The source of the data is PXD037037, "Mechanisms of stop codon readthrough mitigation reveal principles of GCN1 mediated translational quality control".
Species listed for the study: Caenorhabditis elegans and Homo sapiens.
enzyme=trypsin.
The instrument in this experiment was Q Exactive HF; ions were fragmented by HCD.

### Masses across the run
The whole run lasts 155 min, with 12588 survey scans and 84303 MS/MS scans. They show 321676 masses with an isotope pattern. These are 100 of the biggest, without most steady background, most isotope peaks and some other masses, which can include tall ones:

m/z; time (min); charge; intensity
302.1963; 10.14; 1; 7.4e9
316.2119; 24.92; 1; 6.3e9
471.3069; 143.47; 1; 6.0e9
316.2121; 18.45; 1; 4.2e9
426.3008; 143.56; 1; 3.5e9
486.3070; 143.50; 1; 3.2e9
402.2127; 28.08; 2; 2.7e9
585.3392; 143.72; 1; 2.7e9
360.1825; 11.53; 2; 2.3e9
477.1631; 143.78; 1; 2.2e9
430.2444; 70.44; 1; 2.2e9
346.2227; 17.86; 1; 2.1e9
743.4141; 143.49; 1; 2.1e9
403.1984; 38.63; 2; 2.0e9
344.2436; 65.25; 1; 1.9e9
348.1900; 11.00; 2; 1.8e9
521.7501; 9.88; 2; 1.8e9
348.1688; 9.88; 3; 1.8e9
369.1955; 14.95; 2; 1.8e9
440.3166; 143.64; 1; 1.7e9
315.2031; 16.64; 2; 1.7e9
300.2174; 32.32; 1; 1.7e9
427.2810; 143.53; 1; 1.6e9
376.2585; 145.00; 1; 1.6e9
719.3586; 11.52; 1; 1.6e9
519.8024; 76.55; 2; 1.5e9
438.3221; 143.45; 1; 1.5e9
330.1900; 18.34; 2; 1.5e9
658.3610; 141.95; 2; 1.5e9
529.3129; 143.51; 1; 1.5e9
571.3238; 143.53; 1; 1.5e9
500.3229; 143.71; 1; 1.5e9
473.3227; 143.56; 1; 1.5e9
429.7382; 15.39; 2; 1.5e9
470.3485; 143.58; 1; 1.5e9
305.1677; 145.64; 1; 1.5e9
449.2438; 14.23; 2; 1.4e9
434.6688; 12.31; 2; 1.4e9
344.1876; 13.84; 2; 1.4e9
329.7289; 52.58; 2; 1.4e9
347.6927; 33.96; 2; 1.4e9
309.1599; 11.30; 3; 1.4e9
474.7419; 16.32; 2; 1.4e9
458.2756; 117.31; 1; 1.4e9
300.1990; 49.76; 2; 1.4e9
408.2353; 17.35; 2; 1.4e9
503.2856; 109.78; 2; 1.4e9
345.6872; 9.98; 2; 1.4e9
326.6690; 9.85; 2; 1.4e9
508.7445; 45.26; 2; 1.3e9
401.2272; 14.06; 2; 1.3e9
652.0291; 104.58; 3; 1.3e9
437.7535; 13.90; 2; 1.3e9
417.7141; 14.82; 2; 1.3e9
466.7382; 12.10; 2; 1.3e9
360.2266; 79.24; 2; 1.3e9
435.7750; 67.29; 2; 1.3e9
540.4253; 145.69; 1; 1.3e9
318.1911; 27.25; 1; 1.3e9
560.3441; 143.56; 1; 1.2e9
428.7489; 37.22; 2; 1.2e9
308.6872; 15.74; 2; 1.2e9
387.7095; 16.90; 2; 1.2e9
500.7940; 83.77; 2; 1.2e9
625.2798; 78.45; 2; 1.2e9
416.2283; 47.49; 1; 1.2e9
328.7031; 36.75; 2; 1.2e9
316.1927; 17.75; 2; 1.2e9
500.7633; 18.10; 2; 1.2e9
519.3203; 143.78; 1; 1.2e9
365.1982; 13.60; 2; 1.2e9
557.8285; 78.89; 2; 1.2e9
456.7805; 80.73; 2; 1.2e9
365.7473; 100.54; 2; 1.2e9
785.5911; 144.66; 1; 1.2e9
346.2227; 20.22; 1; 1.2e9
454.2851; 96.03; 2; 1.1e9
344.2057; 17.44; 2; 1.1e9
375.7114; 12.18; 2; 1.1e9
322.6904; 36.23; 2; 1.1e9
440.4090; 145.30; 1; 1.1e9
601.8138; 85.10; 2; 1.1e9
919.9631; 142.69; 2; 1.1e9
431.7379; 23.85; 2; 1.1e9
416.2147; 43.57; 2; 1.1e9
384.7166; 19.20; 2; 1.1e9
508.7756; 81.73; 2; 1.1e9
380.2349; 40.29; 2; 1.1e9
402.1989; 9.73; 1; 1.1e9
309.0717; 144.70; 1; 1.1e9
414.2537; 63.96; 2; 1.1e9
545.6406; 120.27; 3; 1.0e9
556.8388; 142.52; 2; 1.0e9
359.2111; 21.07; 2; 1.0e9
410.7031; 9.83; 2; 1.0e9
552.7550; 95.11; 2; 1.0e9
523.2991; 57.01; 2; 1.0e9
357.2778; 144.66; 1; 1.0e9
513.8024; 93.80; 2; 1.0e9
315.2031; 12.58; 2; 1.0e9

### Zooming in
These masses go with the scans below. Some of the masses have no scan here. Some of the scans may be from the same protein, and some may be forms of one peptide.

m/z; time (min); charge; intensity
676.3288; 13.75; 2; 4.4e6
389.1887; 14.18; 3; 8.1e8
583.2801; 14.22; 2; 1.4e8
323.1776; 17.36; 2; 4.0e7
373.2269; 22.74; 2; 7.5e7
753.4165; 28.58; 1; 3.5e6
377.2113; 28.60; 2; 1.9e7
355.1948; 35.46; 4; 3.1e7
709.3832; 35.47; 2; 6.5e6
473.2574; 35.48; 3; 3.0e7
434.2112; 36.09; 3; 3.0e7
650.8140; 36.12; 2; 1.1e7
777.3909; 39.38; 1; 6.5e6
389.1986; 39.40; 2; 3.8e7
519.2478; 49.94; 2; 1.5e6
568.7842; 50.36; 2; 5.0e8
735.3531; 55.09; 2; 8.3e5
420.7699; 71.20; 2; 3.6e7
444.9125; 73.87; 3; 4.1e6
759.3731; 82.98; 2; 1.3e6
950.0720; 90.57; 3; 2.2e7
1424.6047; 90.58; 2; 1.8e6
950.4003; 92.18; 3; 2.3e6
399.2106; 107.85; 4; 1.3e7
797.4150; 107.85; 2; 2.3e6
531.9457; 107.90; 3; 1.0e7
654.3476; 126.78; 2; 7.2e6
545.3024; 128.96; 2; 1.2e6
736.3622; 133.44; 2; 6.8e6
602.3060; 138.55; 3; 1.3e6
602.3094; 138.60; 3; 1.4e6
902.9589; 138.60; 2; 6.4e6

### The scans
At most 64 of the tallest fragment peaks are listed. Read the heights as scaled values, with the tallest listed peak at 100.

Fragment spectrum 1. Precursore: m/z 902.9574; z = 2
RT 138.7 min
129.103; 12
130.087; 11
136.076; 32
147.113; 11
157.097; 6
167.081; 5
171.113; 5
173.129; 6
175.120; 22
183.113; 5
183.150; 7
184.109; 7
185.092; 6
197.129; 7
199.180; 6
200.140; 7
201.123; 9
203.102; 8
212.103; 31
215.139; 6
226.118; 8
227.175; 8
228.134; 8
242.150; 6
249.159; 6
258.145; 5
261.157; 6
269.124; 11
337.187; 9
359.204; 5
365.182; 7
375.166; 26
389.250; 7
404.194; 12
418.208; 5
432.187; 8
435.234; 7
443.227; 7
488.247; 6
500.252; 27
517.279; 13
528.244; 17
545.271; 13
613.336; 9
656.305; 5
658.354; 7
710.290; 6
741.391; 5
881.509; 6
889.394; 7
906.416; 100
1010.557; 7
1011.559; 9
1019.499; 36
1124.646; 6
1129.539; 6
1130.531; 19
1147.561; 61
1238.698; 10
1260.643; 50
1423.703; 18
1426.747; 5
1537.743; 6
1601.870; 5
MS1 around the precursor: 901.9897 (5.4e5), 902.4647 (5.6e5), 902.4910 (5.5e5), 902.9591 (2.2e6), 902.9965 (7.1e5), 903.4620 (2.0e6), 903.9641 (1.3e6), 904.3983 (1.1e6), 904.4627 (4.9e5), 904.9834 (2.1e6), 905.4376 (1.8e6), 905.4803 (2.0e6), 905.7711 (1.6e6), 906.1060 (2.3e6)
Annotated peaks:
- 136.076: Imm-Y
- 171.113: b2
- 175.120: y1
- 184.109: internal PN-CO
- 197.129: internal PV
- 212.103: internal PN
- 242.150: internal IQ
- 269.124: internal GPN
- 365.182: b4-NH3
- 375.166: internal PNY
- 418.208: y3-NH3
- 432.187: internal GPNY
- 435.234: y3
- 517.279: a5
- 528.244: b5-NH3
- 545.271: b5
- 658.354: b6
- 710.290: y5
- 889.394: y7-NH3
- 906.416: y7
- 1019.499: y8
- 1130.531: y9-NH3
- 1147.561: y9
- 1260.643: y10
- 1423.703: y11
- 1537.743: y12
Putative peptide: LGPNYIQLPVN[Deamidated]C[Carbamidomethyl]PYR
Probability: 85%
Also possible: LGPNYLQIPVN[Deamidated]C[Carbamidomethyl]PYR [15%]
Mass alone cannot separate the I and L versions.

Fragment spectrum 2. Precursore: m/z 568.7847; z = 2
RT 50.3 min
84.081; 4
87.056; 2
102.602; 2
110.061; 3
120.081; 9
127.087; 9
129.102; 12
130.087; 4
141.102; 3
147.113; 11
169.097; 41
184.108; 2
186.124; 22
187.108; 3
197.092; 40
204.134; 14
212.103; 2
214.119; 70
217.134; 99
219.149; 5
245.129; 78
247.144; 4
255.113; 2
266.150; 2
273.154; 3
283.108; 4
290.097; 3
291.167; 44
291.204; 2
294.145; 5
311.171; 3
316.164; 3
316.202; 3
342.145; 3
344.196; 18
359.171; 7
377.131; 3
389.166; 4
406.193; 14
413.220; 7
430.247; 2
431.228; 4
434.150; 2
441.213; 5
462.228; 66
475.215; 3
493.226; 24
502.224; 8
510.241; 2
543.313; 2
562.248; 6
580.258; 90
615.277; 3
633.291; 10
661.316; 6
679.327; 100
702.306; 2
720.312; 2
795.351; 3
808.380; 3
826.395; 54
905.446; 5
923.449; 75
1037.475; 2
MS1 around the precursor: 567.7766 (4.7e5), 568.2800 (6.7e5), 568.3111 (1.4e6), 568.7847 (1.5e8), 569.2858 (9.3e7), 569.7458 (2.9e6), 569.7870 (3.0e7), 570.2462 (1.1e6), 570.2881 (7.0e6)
Annotated peaks:
- 84.081: Imm-K-NH3
- 87.056: Imm-N
- 120.081: Imm-F
- 129.102: y1-H2O
- 130.087: y1-NH3
- 147.113: y1
- 184.108: internal NP-CO
- 186.124: a2
- 187.108: y2-NH3
- 197.092: b2-NH3
- 204.134: y2
- 212.103: internal NP
- 214.119: b2
- 217.134: internal PF-CO
- 219.149: internal FV-CO
- 245.129: internal PF
- 247.144: internal FV
- 273.154: y3-H2O
- 290.097: internal SSD
- 291.167: y3
- 294.145: b3-NH3
- 311.171: b3
- 344.196: internal PFV
- 359.171: internal NPF
- 377.131: internal SSDS
- 389.166: y4-NH3
- 406.193: y4
- 431.228: internal PFVS
- 441.213: b4-NH3
- 462.228: y9++
- 475.215: y5-H2O
- 493.226: y5
- 510.241: y10-H2O++
- 562.248: y6-H2O
- 580.258: y6
- 633.291: internal PFVSSD
- 661.316: y7-H2O
- 679.327: y7
- 808.380: y8-H2O
- 826.395: y8
- 923.449: y9
Putative peptide: VNPFVSSDSGK
Probability: 99%
Also possible: none in contention

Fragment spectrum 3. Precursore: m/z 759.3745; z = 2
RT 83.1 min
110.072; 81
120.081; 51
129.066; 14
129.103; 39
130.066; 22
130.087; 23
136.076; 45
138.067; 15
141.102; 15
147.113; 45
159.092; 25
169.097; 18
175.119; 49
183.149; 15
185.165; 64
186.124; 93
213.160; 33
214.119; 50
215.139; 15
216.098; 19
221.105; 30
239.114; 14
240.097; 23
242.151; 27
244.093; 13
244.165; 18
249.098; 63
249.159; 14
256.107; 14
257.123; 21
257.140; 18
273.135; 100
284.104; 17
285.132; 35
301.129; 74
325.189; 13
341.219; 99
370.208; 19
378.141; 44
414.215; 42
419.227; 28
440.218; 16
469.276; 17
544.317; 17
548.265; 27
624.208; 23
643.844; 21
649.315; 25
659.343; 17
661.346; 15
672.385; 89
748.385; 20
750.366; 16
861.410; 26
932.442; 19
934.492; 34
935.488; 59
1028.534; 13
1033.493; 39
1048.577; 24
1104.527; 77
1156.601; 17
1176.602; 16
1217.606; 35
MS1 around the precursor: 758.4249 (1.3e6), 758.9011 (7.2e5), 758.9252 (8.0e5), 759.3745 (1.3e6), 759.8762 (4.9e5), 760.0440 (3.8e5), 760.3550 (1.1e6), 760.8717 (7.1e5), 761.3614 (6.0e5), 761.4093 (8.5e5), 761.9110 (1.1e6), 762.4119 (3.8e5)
Annotated peaks:
- 159.092: Imm-W
- 175.119: y1
- 273.135: a2
- 284.104: b2-NH3
- 301.129: b2
- 370.208: internal QQI
- 414.215: b3
- 544.317: y4
- 659.343: y5
- 750.366: precursor-H2O++
- 861.410: y7
- 932.442: y8
- 1033.493: y9
- 1104.527: y10
- 1217.606: y11
Putative peptide: NWIATASDDQQIR
Probability: 99%
Also possible: none in contention

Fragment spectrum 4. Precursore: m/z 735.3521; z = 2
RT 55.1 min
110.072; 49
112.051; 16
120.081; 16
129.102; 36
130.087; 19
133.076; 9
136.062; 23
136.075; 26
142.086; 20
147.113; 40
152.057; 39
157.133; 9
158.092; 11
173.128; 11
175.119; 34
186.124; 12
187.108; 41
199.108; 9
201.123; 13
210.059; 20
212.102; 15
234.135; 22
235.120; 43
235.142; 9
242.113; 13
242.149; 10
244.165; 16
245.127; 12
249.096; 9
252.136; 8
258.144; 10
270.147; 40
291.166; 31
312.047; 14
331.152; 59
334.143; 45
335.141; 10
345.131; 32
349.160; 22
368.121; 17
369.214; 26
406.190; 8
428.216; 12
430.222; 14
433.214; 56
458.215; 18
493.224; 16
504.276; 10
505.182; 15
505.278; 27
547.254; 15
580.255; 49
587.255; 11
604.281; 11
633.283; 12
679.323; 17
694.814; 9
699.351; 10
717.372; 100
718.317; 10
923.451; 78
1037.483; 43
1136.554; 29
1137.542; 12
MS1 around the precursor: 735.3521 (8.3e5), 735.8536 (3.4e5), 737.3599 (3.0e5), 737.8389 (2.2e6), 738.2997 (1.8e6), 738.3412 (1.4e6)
Against scan 2, the neutral mass is about 333.13 Da heavier. Recurring here: scan 2's y1, y3, y4, y5, y6, y7 and y9. Shifted by that mass: that scan's b2 to 547.254 (b4 here).
Annotated peaks:
- 120.081: Imm-F
- 129.102: y1-H2O
- 130.087: y1-NH3
- 147.113: y1
- 186.124: y2-H2O
- 187.108: y2-NH3
- 270.147: b2-CH4SO
- 291.166: y3
- 334.143: b2
- 369.214: b3-CH4SO
- 406.190: y4
- 433.214: b3
- 493.224: y5
- 547.254: b4
- 580.255: y6
- 633.283: internal PFVSSD
- 679.323: y7
- 923.451: y9
- 1037.483: y10
- 1136.554: y11
Putative peptide: M[Oxidation]K[Carboxymethyl]VNPFVSSDSGK
Probability: 75%
Also possible: none of these [25%]

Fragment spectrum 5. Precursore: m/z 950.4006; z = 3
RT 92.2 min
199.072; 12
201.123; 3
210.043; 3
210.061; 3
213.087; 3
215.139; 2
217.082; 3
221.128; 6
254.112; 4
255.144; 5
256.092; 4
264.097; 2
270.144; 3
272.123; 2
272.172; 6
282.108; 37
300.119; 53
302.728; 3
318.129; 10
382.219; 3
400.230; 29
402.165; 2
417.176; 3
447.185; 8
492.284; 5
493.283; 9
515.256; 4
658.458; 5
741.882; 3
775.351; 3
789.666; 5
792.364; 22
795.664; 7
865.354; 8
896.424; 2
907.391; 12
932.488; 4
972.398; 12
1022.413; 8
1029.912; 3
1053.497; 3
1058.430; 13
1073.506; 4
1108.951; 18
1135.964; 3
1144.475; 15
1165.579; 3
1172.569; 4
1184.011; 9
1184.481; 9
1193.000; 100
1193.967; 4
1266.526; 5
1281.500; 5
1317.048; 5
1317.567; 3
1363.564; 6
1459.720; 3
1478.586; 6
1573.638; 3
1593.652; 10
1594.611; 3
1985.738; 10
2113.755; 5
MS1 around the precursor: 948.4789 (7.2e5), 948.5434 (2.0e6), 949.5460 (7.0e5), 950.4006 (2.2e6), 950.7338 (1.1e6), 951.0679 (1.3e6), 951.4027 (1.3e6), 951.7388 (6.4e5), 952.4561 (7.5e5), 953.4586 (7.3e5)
Annotated peaks:
- 199.072: b2-H2O
- 217.082: b2
- 255.144: y2-NH3
- 270.144: internal PAT
- 272.123: internal GDV
- 272.172: y2
- 300.119: b3-H2O
- 318.129: b3
- 382.219: y3-H2O
- 400.230: y3
- 447.185: b4-H2O
- 515.256: y4
- 792.364: y6
- 865.354: y14++
- 907.391: y7
- 972.398: y16++
- 1022.413: y8
- 1029.912: y17++
- 1058.430: y18++
- 1108.951: y19++
- 1135.964: y20-NH3++
- 1144.475: y20++
- 1184.481: y21-NH3++
- 1193.000: y21++
- 1266.526: y22++
- 1281.500: y11
- 1317.048: y23++
Putative peptide: DTTFPATGDVDRYESGDDN[Deamidated]NYDQPR
Probability: 98%
Also possible: none in contention

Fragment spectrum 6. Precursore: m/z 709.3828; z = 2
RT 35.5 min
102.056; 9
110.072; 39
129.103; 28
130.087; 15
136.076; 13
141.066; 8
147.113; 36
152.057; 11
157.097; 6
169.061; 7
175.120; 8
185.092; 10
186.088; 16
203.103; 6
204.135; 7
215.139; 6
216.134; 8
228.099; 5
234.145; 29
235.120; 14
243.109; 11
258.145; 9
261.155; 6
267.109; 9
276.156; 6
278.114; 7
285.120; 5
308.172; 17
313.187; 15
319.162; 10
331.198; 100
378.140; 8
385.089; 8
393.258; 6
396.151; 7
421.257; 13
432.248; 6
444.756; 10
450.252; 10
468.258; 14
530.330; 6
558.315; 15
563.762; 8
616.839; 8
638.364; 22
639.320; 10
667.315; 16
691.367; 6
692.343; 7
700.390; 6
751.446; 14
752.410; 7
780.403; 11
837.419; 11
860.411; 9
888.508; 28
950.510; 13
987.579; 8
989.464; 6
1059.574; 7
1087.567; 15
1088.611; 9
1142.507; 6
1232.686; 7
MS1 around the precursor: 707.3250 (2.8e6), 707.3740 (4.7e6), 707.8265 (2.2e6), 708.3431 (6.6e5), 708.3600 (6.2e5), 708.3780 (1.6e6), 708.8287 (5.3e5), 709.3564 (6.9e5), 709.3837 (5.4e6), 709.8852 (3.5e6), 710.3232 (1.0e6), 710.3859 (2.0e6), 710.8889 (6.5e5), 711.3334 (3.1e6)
Annotated peaks:
- 110.072: Imm-H
- 129.103: y1-H2O
- 130.087: y1-NH3
- 147.113: y1
- 157.097: internal PS-CO
- 169.061: b2-NH3
- 185.092: internal PS
- 186.088: b2
- 216.134: y2-H2O
- 234.145: y2
- 235.120: internal HP
- 243.109: b3
- 308.172: internal HIG
- 313.187: y3-H2O
- 331.198: y3
- 421.257: internal HIGI
- 444.756: y8++
- 450.252: y4-H2O
- 468.258: y4
- 616.839: y12++
- 638.364: y6
- 639.320: a7
- 667.315: b7
- 751.446: y7
- 752.410: a8
- 780.403: b8
- 837.419: b9
- 888.508: y8
- 950.510: b10
- 987.579: y9
- 1059.574: a11
- 1087.567: b11
- 1088.611: y10
- 1232.686: y12
Putative peptide: ANGSTVHIGIHPSK
Probability: 99%
Also possible: none in contention

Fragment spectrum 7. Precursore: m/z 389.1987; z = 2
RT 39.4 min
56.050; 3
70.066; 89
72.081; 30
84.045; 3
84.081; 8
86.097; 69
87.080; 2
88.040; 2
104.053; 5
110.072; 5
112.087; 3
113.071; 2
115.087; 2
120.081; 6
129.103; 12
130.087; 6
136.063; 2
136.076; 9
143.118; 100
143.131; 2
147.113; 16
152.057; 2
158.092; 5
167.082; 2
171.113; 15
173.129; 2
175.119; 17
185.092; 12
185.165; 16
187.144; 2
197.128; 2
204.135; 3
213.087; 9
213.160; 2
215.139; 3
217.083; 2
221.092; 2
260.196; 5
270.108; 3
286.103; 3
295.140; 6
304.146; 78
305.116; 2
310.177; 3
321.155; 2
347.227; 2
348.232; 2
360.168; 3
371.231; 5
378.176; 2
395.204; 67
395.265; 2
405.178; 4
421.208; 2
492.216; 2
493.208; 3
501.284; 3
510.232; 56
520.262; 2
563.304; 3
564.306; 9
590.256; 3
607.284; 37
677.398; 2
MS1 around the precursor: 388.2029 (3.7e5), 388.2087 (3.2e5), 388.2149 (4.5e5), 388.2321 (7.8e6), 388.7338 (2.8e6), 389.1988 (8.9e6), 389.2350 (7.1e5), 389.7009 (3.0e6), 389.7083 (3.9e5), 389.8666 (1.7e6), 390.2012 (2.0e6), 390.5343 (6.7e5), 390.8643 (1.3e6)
Annotated peaks:
- 70.066: Imm-P
- 86.097: Imm-L/I
- 88.040: Imm-D
- 112.087: Imm-R-NH3
- 136.076: Imm-Y
- 143.118: a2
- 158.092: y1-NH3
- 171.113: b2
- 175.119: y1
- 185.092: internal PD-CO
- 213.087: internal PD
- 221.092: internal GY
- 270.108: internal PDG
- 295.140: y5-H2O++
- 304.146: y5++
- 321.155: y2-NH3
- 378.176: y3-NH3
- 395.204: y3
- 492.216: y4-H2O
- 493.208: y4-NH3
- 510.232: y4
- 590.256: y5-NH3
- 607.284: y5
Putative peptide: GLPDGYR
Probability: 90%
Also possible: none in contention

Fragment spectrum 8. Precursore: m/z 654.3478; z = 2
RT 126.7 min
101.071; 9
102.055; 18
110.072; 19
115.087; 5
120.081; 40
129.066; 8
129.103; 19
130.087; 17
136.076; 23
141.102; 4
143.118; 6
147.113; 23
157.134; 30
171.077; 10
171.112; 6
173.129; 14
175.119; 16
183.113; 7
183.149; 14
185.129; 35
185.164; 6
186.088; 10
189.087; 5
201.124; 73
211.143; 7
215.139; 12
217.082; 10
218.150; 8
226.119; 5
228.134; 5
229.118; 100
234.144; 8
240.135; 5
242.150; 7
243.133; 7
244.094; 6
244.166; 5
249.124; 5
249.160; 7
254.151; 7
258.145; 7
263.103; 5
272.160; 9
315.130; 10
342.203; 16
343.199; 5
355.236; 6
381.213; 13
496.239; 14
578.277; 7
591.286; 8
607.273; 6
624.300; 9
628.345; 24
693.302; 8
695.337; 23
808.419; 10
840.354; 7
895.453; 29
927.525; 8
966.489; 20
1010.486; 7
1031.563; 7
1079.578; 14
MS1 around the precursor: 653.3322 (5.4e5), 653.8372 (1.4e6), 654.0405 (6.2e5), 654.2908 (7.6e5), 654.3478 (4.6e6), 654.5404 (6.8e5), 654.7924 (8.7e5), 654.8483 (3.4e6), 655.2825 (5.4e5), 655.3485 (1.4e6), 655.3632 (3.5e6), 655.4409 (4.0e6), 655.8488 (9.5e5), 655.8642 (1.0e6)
Annotated peaks:
- 101.071: Imm-Q
- 102.055: Imm-E
- 120.081: Imm-F
- 129.103: y1-H2O
- 130.087: y1-NH3
- 147.113: y1
- 157.134: internal LA-CO
- 185.129: internal LA
- 201.124: a2
- 215.139: internal EL-CO
- 229.118: b2
- 234.144: y2
- 243.133: internal EL
- 244.094: internal QD
- 254.151: internal LAS-H2O
- 263.103: internal DF
- 272.160: internal LAS
- 315.130: internal AQD
- 342.203: b3
- 343.199: internal ASLA
- 381.213: y3
- 496.239: y4
- 607.273: y5-NH3
- 624.300: y5
- 695.337: y6
- 808.419: y7
- 895.453: y8
- 966.489: y9
- 1079.578: y10
Putative peptide: VELASLAQDFSK
Probability: 99%
Also possible: none in contention

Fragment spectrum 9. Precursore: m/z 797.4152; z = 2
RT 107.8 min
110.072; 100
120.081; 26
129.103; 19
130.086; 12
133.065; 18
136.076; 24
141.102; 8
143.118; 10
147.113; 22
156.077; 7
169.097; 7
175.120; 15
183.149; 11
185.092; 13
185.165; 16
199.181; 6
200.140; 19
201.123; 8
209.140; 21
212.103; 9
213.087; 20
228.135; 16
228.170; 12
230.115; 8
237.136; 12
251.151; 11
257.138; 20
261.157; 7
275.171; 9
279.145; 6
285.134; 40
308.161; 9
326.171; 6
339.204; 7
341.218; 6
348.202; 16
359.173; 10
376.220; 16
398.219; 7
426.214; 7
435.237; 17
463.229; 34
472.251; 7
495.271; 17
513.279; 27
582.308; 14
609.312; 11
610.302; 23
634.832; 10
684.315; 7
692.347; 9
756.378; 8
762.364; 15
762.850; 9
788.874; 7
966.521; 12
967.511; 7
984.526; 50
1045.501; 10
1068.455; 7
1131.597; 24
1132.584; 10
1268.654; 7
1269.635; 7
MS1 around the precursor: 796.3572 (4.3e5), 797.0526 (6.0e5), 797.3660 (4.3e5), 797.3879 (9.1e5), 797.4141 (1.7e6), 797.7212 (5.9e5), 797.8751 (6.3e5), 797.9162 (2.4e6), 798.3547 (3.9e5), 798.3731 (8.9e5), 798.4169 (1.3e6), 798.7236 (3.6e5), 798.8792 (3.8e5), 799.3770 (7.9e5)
Annotated peaks:
- 110.072: Imm-H
- 120.081: Imm-F
- 129.103: y1-H2O
- 130.086: y1-NH3
- 147.113: y1
- 185.092: a2
- 212.103: internal PN
- 213.087: b2
- 230.115: internal TQ
- 251.151: internal IH
- 257.138: internal HF-CO
- 275.171: y2
- 285.134: internal HF
- 308.161: b3-H2O
- 326.171: b3
- 348.202: internal PIH
- 359.173: internal FPN
- 376.220: y3
- 398.219: internal IHF
- 435.237: y7-H2O++
- 463.229: b4
- 495.271: y4-H2O
- 513.279: y4
- 582.308: a5
- 609.312: internal PNFIH
- 610.302: b5
- 634.832: y10++
- 966.521: y8-H2O
- 984.526: y8
- 1131.597: y9
- 1268.654: y10
Putative peptide: DPIHFPNFIHTQK
Probability: 99%
Also possible: none in contention

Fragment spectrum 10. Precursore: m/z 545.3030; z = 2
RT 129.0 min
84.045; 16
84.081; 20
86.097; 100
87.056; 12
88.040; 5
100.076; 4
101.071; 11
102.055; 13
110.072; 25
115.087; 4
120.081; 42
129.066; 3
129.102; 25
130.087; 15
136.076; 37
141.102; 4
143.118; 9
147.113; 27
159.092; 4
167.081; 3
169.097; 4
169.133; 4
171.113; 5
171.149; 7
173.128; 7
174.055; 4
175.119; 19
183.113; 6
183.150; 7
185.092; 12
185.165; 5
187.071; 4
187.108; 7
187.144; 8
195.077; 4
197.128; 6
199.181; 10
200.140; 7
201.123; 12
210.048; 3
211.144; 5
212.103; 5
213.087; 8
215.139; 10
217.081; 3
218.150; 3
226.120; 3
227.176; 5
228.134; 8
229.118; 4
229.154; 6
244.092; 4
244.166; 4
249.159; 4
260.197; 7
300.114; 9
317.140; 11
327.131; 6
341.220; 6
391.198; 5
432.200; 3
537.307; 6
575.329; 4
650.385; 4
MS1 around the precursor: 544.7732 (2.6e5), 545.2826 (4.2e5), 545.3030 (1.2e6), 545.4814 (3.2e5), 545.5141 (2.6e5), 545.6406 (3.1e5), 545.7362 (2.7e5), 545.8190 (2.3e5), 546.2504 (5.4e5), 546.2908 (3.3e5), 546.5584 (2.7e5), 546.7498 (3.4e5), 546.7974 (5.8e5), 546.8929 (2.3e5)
Annotated peaks:
- 84.081: Imm-K-NH3
- 86.097: Imm-L/I
- 87.056: Imm-N
- 88.040: a1
- 129.102: y1-H2O
- 130.087: y1-NH3
- 136.076: Imm-Y
- 147.113: y1
- 185.092: a2
- 195.077: b2-H2O
- 213.087: b2
- 260.197: y2
- 327.131: b3
- 341.220: internal NLL
- 391.198: internal LNY
- 537.307: y4
- 650.385: y5
Putative peptide: DPNLLNYIK
Probability: 99%
Also possible: none in contention

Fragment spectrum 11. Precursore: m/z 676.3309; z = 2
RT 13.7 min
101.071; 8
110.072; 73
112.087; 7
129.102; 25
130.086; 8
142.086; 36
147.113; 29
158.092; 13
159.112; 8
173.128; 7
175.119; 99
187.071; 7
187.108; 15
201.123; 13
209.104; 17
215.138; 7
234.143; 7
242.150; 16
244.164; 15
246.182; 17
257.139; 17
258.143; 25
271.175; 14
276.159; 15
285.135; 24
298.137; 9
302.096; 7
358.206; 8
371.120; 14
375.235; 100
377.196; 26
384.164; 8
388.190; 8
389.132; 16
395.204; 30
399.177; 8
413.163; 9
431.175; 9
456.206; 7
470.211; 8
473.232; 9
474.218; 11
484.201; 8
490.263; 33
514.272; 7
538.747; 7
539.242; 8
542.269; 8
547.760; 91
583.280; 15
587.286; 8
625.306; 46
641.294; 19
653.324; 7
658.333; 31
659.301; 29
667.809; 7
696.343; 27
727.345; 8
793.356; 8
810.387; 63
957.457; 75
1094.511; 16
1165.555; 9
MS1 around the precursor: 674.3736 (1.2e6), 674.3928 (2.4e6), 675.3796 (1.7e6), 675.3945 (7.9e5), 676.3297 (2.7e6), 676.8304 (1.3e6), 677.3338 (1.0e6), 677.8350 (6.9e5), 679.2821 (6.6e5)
Annotated peaks:
- 110.072: Imm-H
- 112.087: Imm-R-NH3
- 158.092: y1-NH3
- 159.112: a1
- 175.119: y1
- 209.104: internal AH
- 257.139: internal HF-CO
- 258.143: b2
- 285.135: internal HF
- 377.196: b3-H2O
- 395.204: b3
- 399.177: internal HFN
- 470.211: internal AHFN
- 539.242: y9-NH3++
- 542.269: b4
- 547.760: y9++
- 583.280: y10++
- 625.306: y5
- 696.343: y6
- 793.356: y7-NH3
- 810.387: y7
- 957.457: y8
- 1094.511: y9
- 1165.555: y10
Putative peptide: K[Carboxymethyl]AHFNAPSHER
Probability: 75%
Also possible: none of these [25%]

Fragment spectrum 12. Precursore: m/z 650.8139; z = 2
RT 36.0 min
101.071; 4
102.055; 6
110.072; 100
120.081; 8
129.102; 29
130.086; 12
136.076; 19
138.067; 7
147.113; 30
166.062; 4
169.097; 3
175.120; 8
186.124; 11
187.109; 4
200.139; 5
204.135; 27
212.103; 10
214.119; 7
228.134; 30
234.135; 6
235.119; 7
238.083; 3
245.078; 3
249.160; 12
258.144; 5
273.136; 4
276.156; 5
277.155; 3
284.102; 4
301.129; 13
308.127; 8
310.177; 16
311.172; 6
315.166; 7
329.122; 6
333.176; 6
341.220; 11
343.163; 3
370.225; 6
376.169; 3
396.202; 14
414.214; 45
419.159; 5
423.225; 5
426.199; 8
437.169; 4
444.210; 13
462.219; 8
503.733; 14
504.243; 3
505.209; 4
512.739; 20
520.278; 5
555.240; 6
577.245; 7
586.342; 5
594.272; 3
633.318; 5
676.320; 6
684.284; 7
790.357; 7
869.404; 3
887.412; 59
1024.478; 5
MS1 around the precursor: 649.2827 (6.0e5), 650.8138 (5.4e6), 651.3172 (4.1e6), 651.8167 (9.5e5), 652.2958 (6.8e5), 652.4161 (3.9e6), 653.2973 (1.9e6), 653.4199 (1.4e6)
Annotated peaks:
- 102.055: Imm-E
- 110.072: Imm-H
- 129.102: y1-H2O
- 130.086: y1-NH3
- 136.076: Imm-Y
- 147.113: y1
- 186.124: y2-H2O
- 187.109: y2-NH3
- 204.135: y2
- 212.103: internal PN
- 214.119: internal NV
- 235.119: internal HP
- 245.078: internal DE
- 249.160: a2
- 273.136: internal YH-CO
- 277.155: b2
- 301.129: internal YH
- 311.172: internal PNV
- 315.166: y3-H2O
- 333.176: y3
- 396.202: b3-H2O
- 414.214: b3
- 426.199: internal PNVD
- 444.210: y8++
- 462.219: y4
- 503.733: y9-H2O++
- 512.739: y9++
- 555.240: internal PNVDE
- 577.245: y5
- 594.272: y10++
- 676.320: y6
- 684.284: internal PNVDEE
- 790.357: y7
- 869.404: y8-H2O
- 887.412: y8
- 1024.478: y9
Putative peptide: IYHPNVDEEGK
Probability: 99%
Also possible: none in contention

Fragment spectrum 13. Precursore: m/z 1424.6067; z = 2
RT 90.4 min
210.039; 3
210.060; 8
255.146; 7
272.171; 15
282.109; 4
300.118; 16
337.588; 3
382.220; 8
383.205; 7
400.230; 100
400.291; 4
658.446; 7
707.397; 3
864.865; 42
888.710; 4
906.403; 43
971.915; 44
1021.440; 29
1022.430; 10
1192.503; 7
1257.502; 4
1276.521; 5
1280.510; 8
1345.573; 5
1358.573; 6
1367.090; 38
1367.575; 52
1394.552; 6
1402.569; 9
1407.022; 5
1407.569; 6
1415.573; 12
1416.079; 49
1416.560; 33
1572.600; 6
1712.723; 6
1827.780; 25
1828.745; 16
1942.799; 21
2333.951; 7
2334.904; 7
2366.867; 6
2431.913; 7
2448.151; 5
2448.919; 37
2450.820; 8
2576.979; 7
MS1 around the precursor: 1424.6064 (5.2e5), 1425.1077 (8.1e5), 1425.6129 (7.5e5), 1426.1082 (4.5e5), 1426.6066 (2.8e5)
Relative to scan 5, this peptide measures about 0.98 Da lighter. Shared peaks include that scan's y2 and y3. Shifted by that mass, divided by the ion's charge: scan 5's y7 to 906.403, y8 to 1021.440, y11 to 1280.510, y14++ to 864.865, y21++ to 1192.503.
Annotated peaks:
- 255.146: y2-NH3
- 272.171: y2
- 300.118: b3-H2O
- 382.220: y3-H2O
- 383.205: y3-NH3
- 400.230: y3
- 864.865: y14++
- 906.403: y7
- 971.915: b18++
- 1021.440: y8
- 1192.503: y21++
- 1257.502: y22-NH3++
- 1280.510: y11
- 1358.573: y24-NH3++
- 1367.090: y24++
- 1415.573: precursor-H2O++
- 1416.079: precursor-NH3++
- 1572.600: y13
- 1712.723: b16
- 1827.780: b17
- 1942.799: b18
- 2333.951: b21
- 2431.913: b22-NH3
- 2576.979: b23
Putative peptide: DTTFPATGDVDRYESGDDNNYDQPR
Probability: 90%
Also possible: none in contention

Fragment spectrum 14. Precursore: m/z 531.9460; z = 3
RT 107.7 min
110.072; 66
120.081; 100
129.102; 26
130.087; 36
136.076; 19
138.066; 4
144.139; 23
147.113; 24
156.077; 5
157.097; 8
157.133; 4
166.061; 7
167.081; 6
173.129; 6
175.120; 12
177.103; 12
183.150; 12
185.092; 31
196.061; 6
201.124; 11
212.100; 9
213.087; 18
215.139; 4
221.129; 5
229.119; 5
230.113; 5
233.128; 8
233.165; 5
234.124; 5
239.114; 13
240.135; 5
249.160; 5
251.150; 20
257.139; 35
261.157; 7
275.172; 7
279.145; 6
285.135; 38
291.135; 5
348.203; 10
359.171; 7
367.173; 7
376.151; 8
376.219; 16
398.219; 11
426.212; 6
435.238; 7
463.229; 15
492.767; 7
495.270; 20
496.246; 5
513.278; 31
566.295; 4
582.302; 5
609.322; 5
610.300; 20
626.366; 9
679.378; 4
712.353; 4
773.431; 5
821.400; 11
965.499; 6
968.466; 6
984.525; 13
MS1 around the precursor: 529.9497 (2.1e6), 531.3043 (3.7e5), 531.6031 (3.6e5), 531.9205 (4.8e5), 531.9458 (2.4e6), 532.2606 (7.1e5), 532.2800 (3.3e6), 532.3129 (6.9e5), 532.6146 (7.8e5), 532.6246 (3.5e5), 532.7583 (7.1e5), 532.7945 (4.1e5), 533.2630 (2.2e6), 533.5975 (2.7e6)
Same neutral mass as scan 9, at another charge and at about the same time. Recurring here: scan 9's b2, b4, b5, y1, y2, y3, y4 and y8.
Annotated peaks:
- 110.072: Imm-H
- 120.081: Imm-F
- 129.102: y1-H2O
- 130.087: y1-NH3
- 147.113: y1
- 185.092: a2
- 213.087: b2
- 230.113: internal TQ
- 239.114: internal HT
- 251.150: internal IH
- 257.139: internal HF-CO
- 275.172: y2
- 285.135: internal HF
- 348.203: internal PIH
- 359.171: internal FPN
- 367.173: internal HTQ
- 376.219: y3
- 398.219: internal IHF
- 435.238: y7-H2O++
- 463.229: b4
- 492.767: y8++
- 495.270: y4-H2O
- 496.246: y4-NH3
- 513.278: y4
- 566.295: y9++
- 582.302: a5
- 610.300: b5
- 626.366: y5
- 773.431: y6
- 821.400: b7
- 968.466: b8
- 984.525: y8
Putative peptide: DPIHFPNFIHTQK
Probability: 99%
Also possible: none in contention

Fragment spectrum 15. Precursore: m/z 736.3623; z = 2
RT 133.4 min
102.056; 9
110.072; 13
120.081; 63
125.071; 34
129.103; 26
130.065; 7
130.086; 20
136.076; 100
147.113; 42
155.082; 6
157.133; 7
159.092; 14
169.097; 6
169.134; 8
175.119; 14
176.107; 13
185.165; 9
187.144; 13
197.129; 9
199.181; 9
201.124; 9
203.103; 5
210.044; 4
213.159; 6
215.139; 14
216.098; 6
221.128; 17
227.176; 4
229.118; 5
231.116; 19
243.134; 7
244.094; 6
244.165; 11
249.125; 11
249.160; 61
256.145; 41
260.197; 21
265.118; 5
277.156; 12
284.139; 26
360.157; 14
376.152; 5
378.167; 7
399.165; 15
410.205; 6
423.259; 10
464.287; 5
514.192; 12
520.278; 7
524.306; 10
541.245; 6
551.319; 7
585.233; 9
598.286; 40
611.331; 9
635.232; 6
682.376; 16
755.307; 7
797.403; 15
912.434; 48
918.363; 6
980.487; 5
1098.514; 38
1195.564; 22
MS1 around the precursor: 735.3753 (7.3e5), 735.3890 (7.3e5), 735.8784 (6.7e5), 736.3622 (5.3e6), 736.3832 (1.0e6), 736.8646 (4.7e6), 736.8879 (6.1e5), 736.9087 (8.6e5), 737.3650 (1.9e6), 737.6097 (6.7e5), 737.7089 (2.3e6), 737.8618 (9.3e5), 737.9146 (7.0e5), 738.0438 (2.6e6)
Annotated peaks:
- 129.103: y1-H2O
- 130.086: y1-NH3
- 136.076: Imm-Y
- 147.113: y1
- 159.092: Imm-W
- 249.160: a2
- 256.145: internal PW-CO
- 260.197: y2
- 265.118: internal TY
- 277.156: b2
- 284.139: internal PW
- 399.165: internal PWD
- 423.259: y3
- 514.192: internal PWDD
- 524.306: y4
- 541.245: y9-NH3++
- 585.233: internal PWDDA
- 598.286: y10++
- 611.331: y5
- 682.376: y6
- 797.403: y7
- 912.434: y8
- 1098.514: y9
- 1195.564: y10
Putative peptide: LYPWDDASTYIK
Probability: 99%
Also possible: none in contention

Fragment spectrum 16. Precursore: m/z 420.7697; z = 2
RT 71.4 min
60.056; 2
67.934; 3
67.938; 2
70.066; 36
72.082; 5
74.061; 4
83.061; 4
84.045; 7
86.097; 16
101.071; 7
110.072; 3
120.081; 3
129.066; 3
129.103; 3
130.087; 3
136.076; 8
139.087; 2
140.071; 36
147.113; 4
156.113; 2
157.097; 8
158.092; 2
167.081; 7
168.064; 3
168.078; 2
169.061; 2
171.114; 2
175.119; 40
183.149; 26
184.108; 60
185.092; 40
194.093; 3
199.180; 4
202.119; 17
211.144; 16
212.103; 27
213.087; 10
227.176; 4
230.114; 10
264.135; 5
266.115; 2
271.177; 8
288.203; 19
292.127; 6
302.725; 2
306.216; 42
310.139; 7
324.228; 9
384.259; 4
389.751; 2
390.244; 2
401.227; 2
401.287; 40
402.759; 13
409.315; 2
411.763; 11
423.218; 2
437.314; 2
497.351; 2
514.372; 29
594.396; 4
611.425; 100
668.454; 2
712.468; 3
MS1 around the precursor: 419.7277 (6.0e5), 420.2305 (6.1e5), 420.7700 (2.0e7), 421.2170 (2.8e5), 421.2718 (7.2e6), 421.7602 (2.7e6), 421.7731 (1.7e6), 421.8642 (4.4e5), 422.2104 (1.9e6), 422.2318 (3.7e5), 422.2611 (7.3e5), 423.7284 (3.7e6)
Annotated peaks:
- 70.066: Imm-P
- 74.061: Imm-T
- 84.045: Imm-Q-NH3
- 86.097: Imm-L/I
- 101.071: a1
- 158.092: y1-NH3
- 175.119: y1
- 183.149: internal PL-CO
- 199.180: internal LL-CO
- 202.119: a2
- 211.144: internal PL
- 212.103: b2-H2O
- 213.087: b2-NH3
- 227.176: internal LL
- 230.114: b2
- 271.177: y2-NH3
- 288.203: y2
- 306.216: y5++
- 310.139: b3-NH3
- 324.228: internal PLL
- 384.259: y3-NH3
- 401.287: y3
- 411.763: precursor-H2O++
- 437.314: internal PLLI
- 514.372: y4
- 594.396: y5-NH3
- 611.425: y5
- 712.468: y6
Putative peptide: QTPLLIR
Probability: 99%
Also possible: none in contention

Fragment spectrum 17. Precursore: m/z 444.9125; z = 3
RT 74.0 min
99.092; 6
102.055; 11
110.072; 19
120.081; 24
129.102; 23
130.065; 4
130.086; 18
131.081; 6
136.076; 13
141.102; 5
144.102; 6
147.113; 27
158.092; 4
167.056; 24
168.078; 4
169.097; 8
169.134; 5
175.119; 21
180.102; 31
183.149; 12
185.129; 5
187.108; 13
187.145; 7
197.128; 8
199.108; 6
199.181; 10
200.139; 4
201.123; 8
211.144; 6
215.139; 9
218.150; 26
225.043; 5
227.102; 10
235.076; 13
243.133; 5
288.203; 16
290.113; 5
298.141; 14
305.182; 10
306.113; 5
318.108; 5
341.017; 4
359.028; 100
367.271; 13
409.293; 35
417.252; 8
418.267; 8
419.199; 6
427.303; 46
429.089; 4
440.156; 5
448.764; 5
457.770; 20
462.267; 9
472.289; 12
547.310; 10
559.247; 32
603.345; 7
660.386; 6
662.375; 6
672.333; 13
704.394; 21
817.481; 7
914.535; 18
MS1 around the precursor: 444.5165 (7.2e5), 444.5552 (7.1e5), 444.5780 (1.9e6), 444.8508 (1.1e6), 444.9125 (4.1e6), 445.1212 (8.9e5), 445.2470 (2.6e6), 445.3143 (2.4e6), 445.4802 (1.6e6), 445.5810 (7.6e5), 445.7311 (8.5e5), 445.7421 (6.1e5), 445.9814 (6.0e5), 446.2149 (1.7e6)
Annotated peaks:
- 102.055: Imm-E
- 158.092: y1-NH3
- 175.119: y1
- 197.128: b2-CH4SO
- 288.203: y2
- 417.252: y3
- 419.199: b4
- 448.764: y7-H2O++
- 457.770: y7++
- 603.345: y4
- 704.394: y5
- 817.481: y6
- 914.535: y7
Putative peptide: IM[Oxidation]SAPLTK[Carboxymethyl]ELR
Probability: 75%
Also possible: none of these [25%]

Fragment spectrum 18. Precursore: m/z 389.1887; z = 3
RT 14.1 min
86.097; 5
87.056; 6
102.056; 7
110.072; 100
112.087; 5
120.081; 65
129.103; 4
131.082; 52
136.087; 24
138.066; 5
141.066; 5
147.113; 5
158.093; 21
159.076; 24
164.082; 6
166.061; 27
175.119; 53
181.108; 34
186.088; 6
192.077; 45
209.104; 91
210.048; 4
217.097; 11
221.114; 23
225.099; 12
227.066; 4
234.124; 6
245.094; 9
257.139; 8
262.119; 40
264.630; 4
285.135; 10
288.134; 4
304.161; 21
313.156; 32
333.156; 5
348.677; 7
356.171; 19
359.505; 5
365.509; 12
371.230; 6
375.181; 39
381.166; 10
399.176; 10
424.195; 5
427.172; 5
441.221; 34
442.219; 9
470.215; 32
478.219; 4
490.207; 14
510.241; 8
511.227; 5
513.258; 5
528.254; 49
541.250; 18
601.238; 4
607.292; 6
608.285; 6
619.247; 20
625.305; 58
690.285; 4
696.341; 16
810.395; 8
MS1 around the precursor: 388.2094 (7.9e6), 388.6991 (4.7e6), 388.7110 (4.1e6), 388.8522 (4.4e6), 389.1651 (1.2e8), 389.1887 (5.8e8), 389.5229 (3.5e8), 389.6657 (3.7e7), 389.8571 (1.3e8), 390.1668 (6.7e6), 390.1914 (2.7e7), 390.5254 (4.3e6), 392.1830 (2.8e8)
Annotated peaks:
- 87.056: Imm-N
- 102.056: Imm-E
- 110.072: Imm-H
- 112.087: Imm-R-NH3
- 120.081: Imm-F
- 158.093: y1-NH3
- 175.119: y1
- 181.108: a2
- 186.088: internal NA
- 209.104: b2
- 221.114: y3++
- 225.099: internal SH
- 234.124: internal FN-CO
- 257.139: internal HF-CO
- 262.119: internal FN
- 264.630: y4++
- 285.135: internal HF
- 304.161: y2
- 313.156: y5++
- 333.156: internal FNA
- 348.677: y6++
- 356.171: b3
- 365.509: y9+++
- 399.176: internal HFN
- 424.195: y3-NH3
- 441.221: y3
- 442.219: a4
- 470.215: b4
- 510.241: y4-H2O
- 511.227: y4-NH3
- 513.258: a5
- 528.254: y4
- 541.250: b5
- 607.292: y5-H2O
- 608.285: y5-NH3
- 625.305: y5
- 696.341: y6
Putative peptide: AHFNAPSHER
Probability: 99%
Also possible: none in contention

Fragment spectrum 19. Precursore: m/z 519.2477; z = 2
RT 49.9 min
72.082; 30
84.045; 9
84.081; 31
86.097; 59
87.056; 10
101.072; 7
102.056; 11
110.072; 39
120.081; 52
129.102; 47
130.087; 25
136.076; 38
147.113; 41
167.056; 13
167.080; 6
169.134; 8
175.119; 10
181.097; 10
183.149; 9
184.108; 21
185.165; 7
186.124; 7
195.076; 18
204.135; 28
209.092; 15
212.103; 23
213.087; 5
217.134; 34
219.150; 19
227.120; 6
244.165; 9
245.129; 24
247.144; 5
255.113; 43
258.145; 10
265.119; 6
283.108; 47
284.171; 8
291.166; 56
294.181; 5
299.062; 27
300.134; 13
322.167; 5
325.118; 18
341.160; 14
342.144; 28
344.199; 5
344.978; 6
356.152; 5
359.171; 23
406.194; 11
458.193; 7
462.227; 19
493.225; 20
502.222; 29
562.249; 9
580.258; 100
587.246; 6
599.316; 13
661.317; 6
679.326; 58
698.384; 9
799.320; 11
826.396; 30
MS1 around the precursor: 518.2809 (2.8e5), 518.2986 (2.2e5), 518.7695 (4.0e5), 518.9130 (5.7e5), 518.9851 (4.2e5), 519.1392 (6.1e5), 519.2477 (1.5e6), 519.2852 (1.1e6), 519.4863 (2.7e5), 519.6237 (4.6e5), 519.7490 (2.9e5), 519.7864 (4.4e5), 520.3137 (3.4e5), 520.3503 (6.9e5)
Against scan 2, this peptide measures about 99.07 Da lighter. The peaks in common include scan 2's y2, y3, y4, y5, y6, y7, y8 and y9++. Moved by the same mass: scan 2's b3 to 212.103 (b2 here).
Annotated peaks:
- 72.082: Imm-V
- 84.081: Imm-K-NH3
- 87.056: a1
- 120.081: Imm-F
- 129.102: y1-H2O
- 130.087: y1-NH3
- 147.113: y1
- 184.108: a2
- 186.124: y2-H2O
- 195.076: b2-NH3
- 204.135: y2
- 212.103: b2
- 217.134: internal PF-CO
- 219.150: internal FV-CO
- 245.129: internal PF
- 247.144: internal FV
- 291.166: y3
- 341.160: b3-H2O
- 342.144: b3-NH3
- 344.199: internal PFV
- 359.171: b3
- 406.194: y4
- 462.227: y9++
- 493.225: y5
- 562.249: y6-H2O
- 580.258: y6
- 661.317: y7-H2O
- 679.326: y7
- 826.396: y8
Putative peptide: NPFVSSDSGK
Probability: 99%
Also possible: none in contention

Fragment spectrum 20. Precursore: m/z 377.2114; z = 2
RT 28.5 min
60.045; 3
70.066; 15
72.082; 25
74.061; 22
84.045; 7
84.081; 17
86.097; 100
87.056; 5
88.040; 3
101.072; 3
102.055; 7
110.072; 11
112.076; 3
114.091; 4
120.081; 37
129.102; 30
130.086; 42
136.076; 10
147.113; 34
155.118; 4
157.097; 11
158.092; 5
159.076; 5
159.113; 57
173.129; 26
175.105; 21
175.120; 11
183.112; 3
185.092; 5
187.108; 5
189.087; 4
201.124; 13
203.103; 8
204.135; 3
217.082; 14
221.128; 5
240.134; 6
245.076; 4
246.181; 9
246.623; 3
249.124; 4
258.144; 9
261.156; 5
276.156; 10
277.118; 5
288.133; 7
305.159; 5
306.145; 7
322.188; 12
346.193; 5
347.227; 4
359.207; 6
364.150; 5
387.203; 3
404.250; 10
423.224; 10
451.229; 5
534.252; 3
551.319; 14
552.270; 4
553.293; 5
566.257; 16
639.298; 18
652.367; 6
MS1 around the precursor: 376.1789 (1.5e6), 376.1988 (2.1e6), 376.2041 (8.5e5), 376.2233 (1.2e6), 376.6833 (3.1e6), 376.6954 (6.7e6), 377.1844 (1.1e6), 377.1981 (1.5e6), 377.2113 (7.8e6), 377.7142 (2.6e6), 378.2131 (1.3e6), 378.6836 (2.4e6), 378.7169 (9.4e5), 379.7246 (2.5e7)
Annotated peaks:
- 72.082: Imm-V
- 74.061: a1
- 84.081: Imm-K-NH3
- 120.081: Imm-F
- 129.102: y1-H2O
- 130.086: y1-NH3
- 147.113: y1
- 175.105: a2
- 185.092: b2-H2O
- 203.103: b2
- 240.134: internal GTV-H2O
- 246.181: y2
- 258.144: internal GTV
- 288.133: internal TFG-H2O
- 306.145: internal TFG
- 347.227: y3
- 404.250: y4
- 551.319: y5
- 652.367: y6
Putative peptide: TTFGTVK
Probability: 99%
Also possible: none in contention

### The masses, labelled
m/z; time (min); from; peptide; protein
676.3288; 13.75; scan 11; K[Carboxymethyl]AHFNAPSHER (uncertain); rpl-26, if the peptide is right
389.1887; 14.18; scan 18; AHFNAPSHER; rpl-26
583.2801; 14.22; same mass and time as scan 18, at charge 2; AHFNAPSHER; rpl-26
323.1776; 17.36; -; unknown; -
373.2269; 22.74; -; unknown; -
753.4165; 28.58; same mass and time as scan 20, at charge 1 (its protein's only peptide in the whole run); TTFGTVK; copz-1 (rests on one peptide)
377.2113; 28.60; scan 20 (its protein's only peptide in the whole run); TTFGTVK; copz-1 (rests on one peptide)
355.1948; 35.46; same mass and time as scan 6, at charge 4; ANGSTVHIGIHPSK; rpl-26
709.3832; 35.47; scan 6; ANGSTVHIGIHPSK; rpl-26
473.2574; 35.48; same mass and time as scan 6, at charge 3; ANGSTVHIGIHPSK; rpl-26
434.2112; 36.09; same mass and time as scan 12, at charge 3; IYHPNVDEEGK; ubc-18
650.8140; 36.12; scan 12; IYHPNVDEEGK; ubc-18
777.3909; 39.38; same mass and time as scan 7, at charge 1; GLPDGYR; ctl-2
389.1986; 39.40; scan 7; GLPDGYR; ctl-2
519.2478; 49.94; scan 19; NPFVSSDSGK; rpl-26
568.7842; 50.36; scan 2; VNPFVSSDSGK; rpl-26
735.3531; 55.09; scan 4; M[Oxidation]K[Carboxymethyl]VNPFVSSDSGK (uncertain); rpl-26, if the peptide is right
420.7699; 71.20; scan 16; QTPLLIR; ctl-2 (or a close relative)
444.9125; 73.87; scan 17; IM[Oxidation]SAPLTK[Carboxymethyl]ELR (uncertain); rpl-26, if the peptide is right
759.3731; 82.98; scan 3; NWIATASDDQQIR; Beta'-coat protein (A0A1D3PDA8)
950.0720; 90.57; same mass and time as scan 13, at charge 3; DTTFPATGDVDRYESGDDNNYDQPR; ctl-2
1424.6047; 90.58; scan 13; DTTFPATGDVDRYESGDDNNYDQPR; ctl-2
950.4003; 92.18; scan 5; DTTFPATGDVDRYESGDDN[Deamidated]NYDQPR; ctl-2
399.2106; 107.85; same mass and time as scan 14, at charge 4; DPIHFPNFIHTQK; ctl-2
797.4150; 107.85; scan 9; DPIHFPNFIHTQK; ctl-2
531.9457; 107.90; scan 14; DPIHFPNFIHTQK; ctl-2
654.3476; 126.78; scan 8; VELASLAQDFSK; aco-1
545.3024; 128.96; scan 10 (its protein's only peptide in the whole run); DPNLLNYIK; ugt-54 (rests on one peptide)
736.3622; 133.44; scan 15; LYPWDDASTYIK; aco-1
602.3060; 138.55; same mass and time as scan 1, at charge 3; LGPNYIQLPVN[Deamidated]C[Carbamidomethyl]PYR; ctl-2 (or a close relative)
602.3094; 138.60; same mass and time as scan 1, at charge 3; LGPNYIQLPVN[Deamidated]C[Carbamidomethyl]PYR; ctl-2 (or a close relative)
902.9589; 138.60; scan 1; LGPNYIQLPVN[Deamidated]C[Carbamidomethyl]PYR; ctl-2 (or a close relative)

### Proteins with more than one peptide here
- Scans 1, 5, 7, 9, 13, 14 and 16: 5 peptides of Peroxisomal catalase 1 (ctl-2, Q27487). These scans cover residues 102-108, 153-165, 200-206, 362-376 and 415-439 of its 500 residues. 2 of the peptides could also come from a close relative.
- Scans 2, 6, 18 and 19: 4 peptides of Large ribosomal subunit protein uL24 (rpl-26, Q19869). These scans cover residues 3-13, 17-26 and 89-102 of its 142 residues. Scans 4, 11 and 17 may belong here too.
- Scans 8 and 15: 2 peptides of Cytoplasmic aconitate hydratase (aco-1, Q23500). These scans cover residues 379-390 and 631-642 of its 887 residues.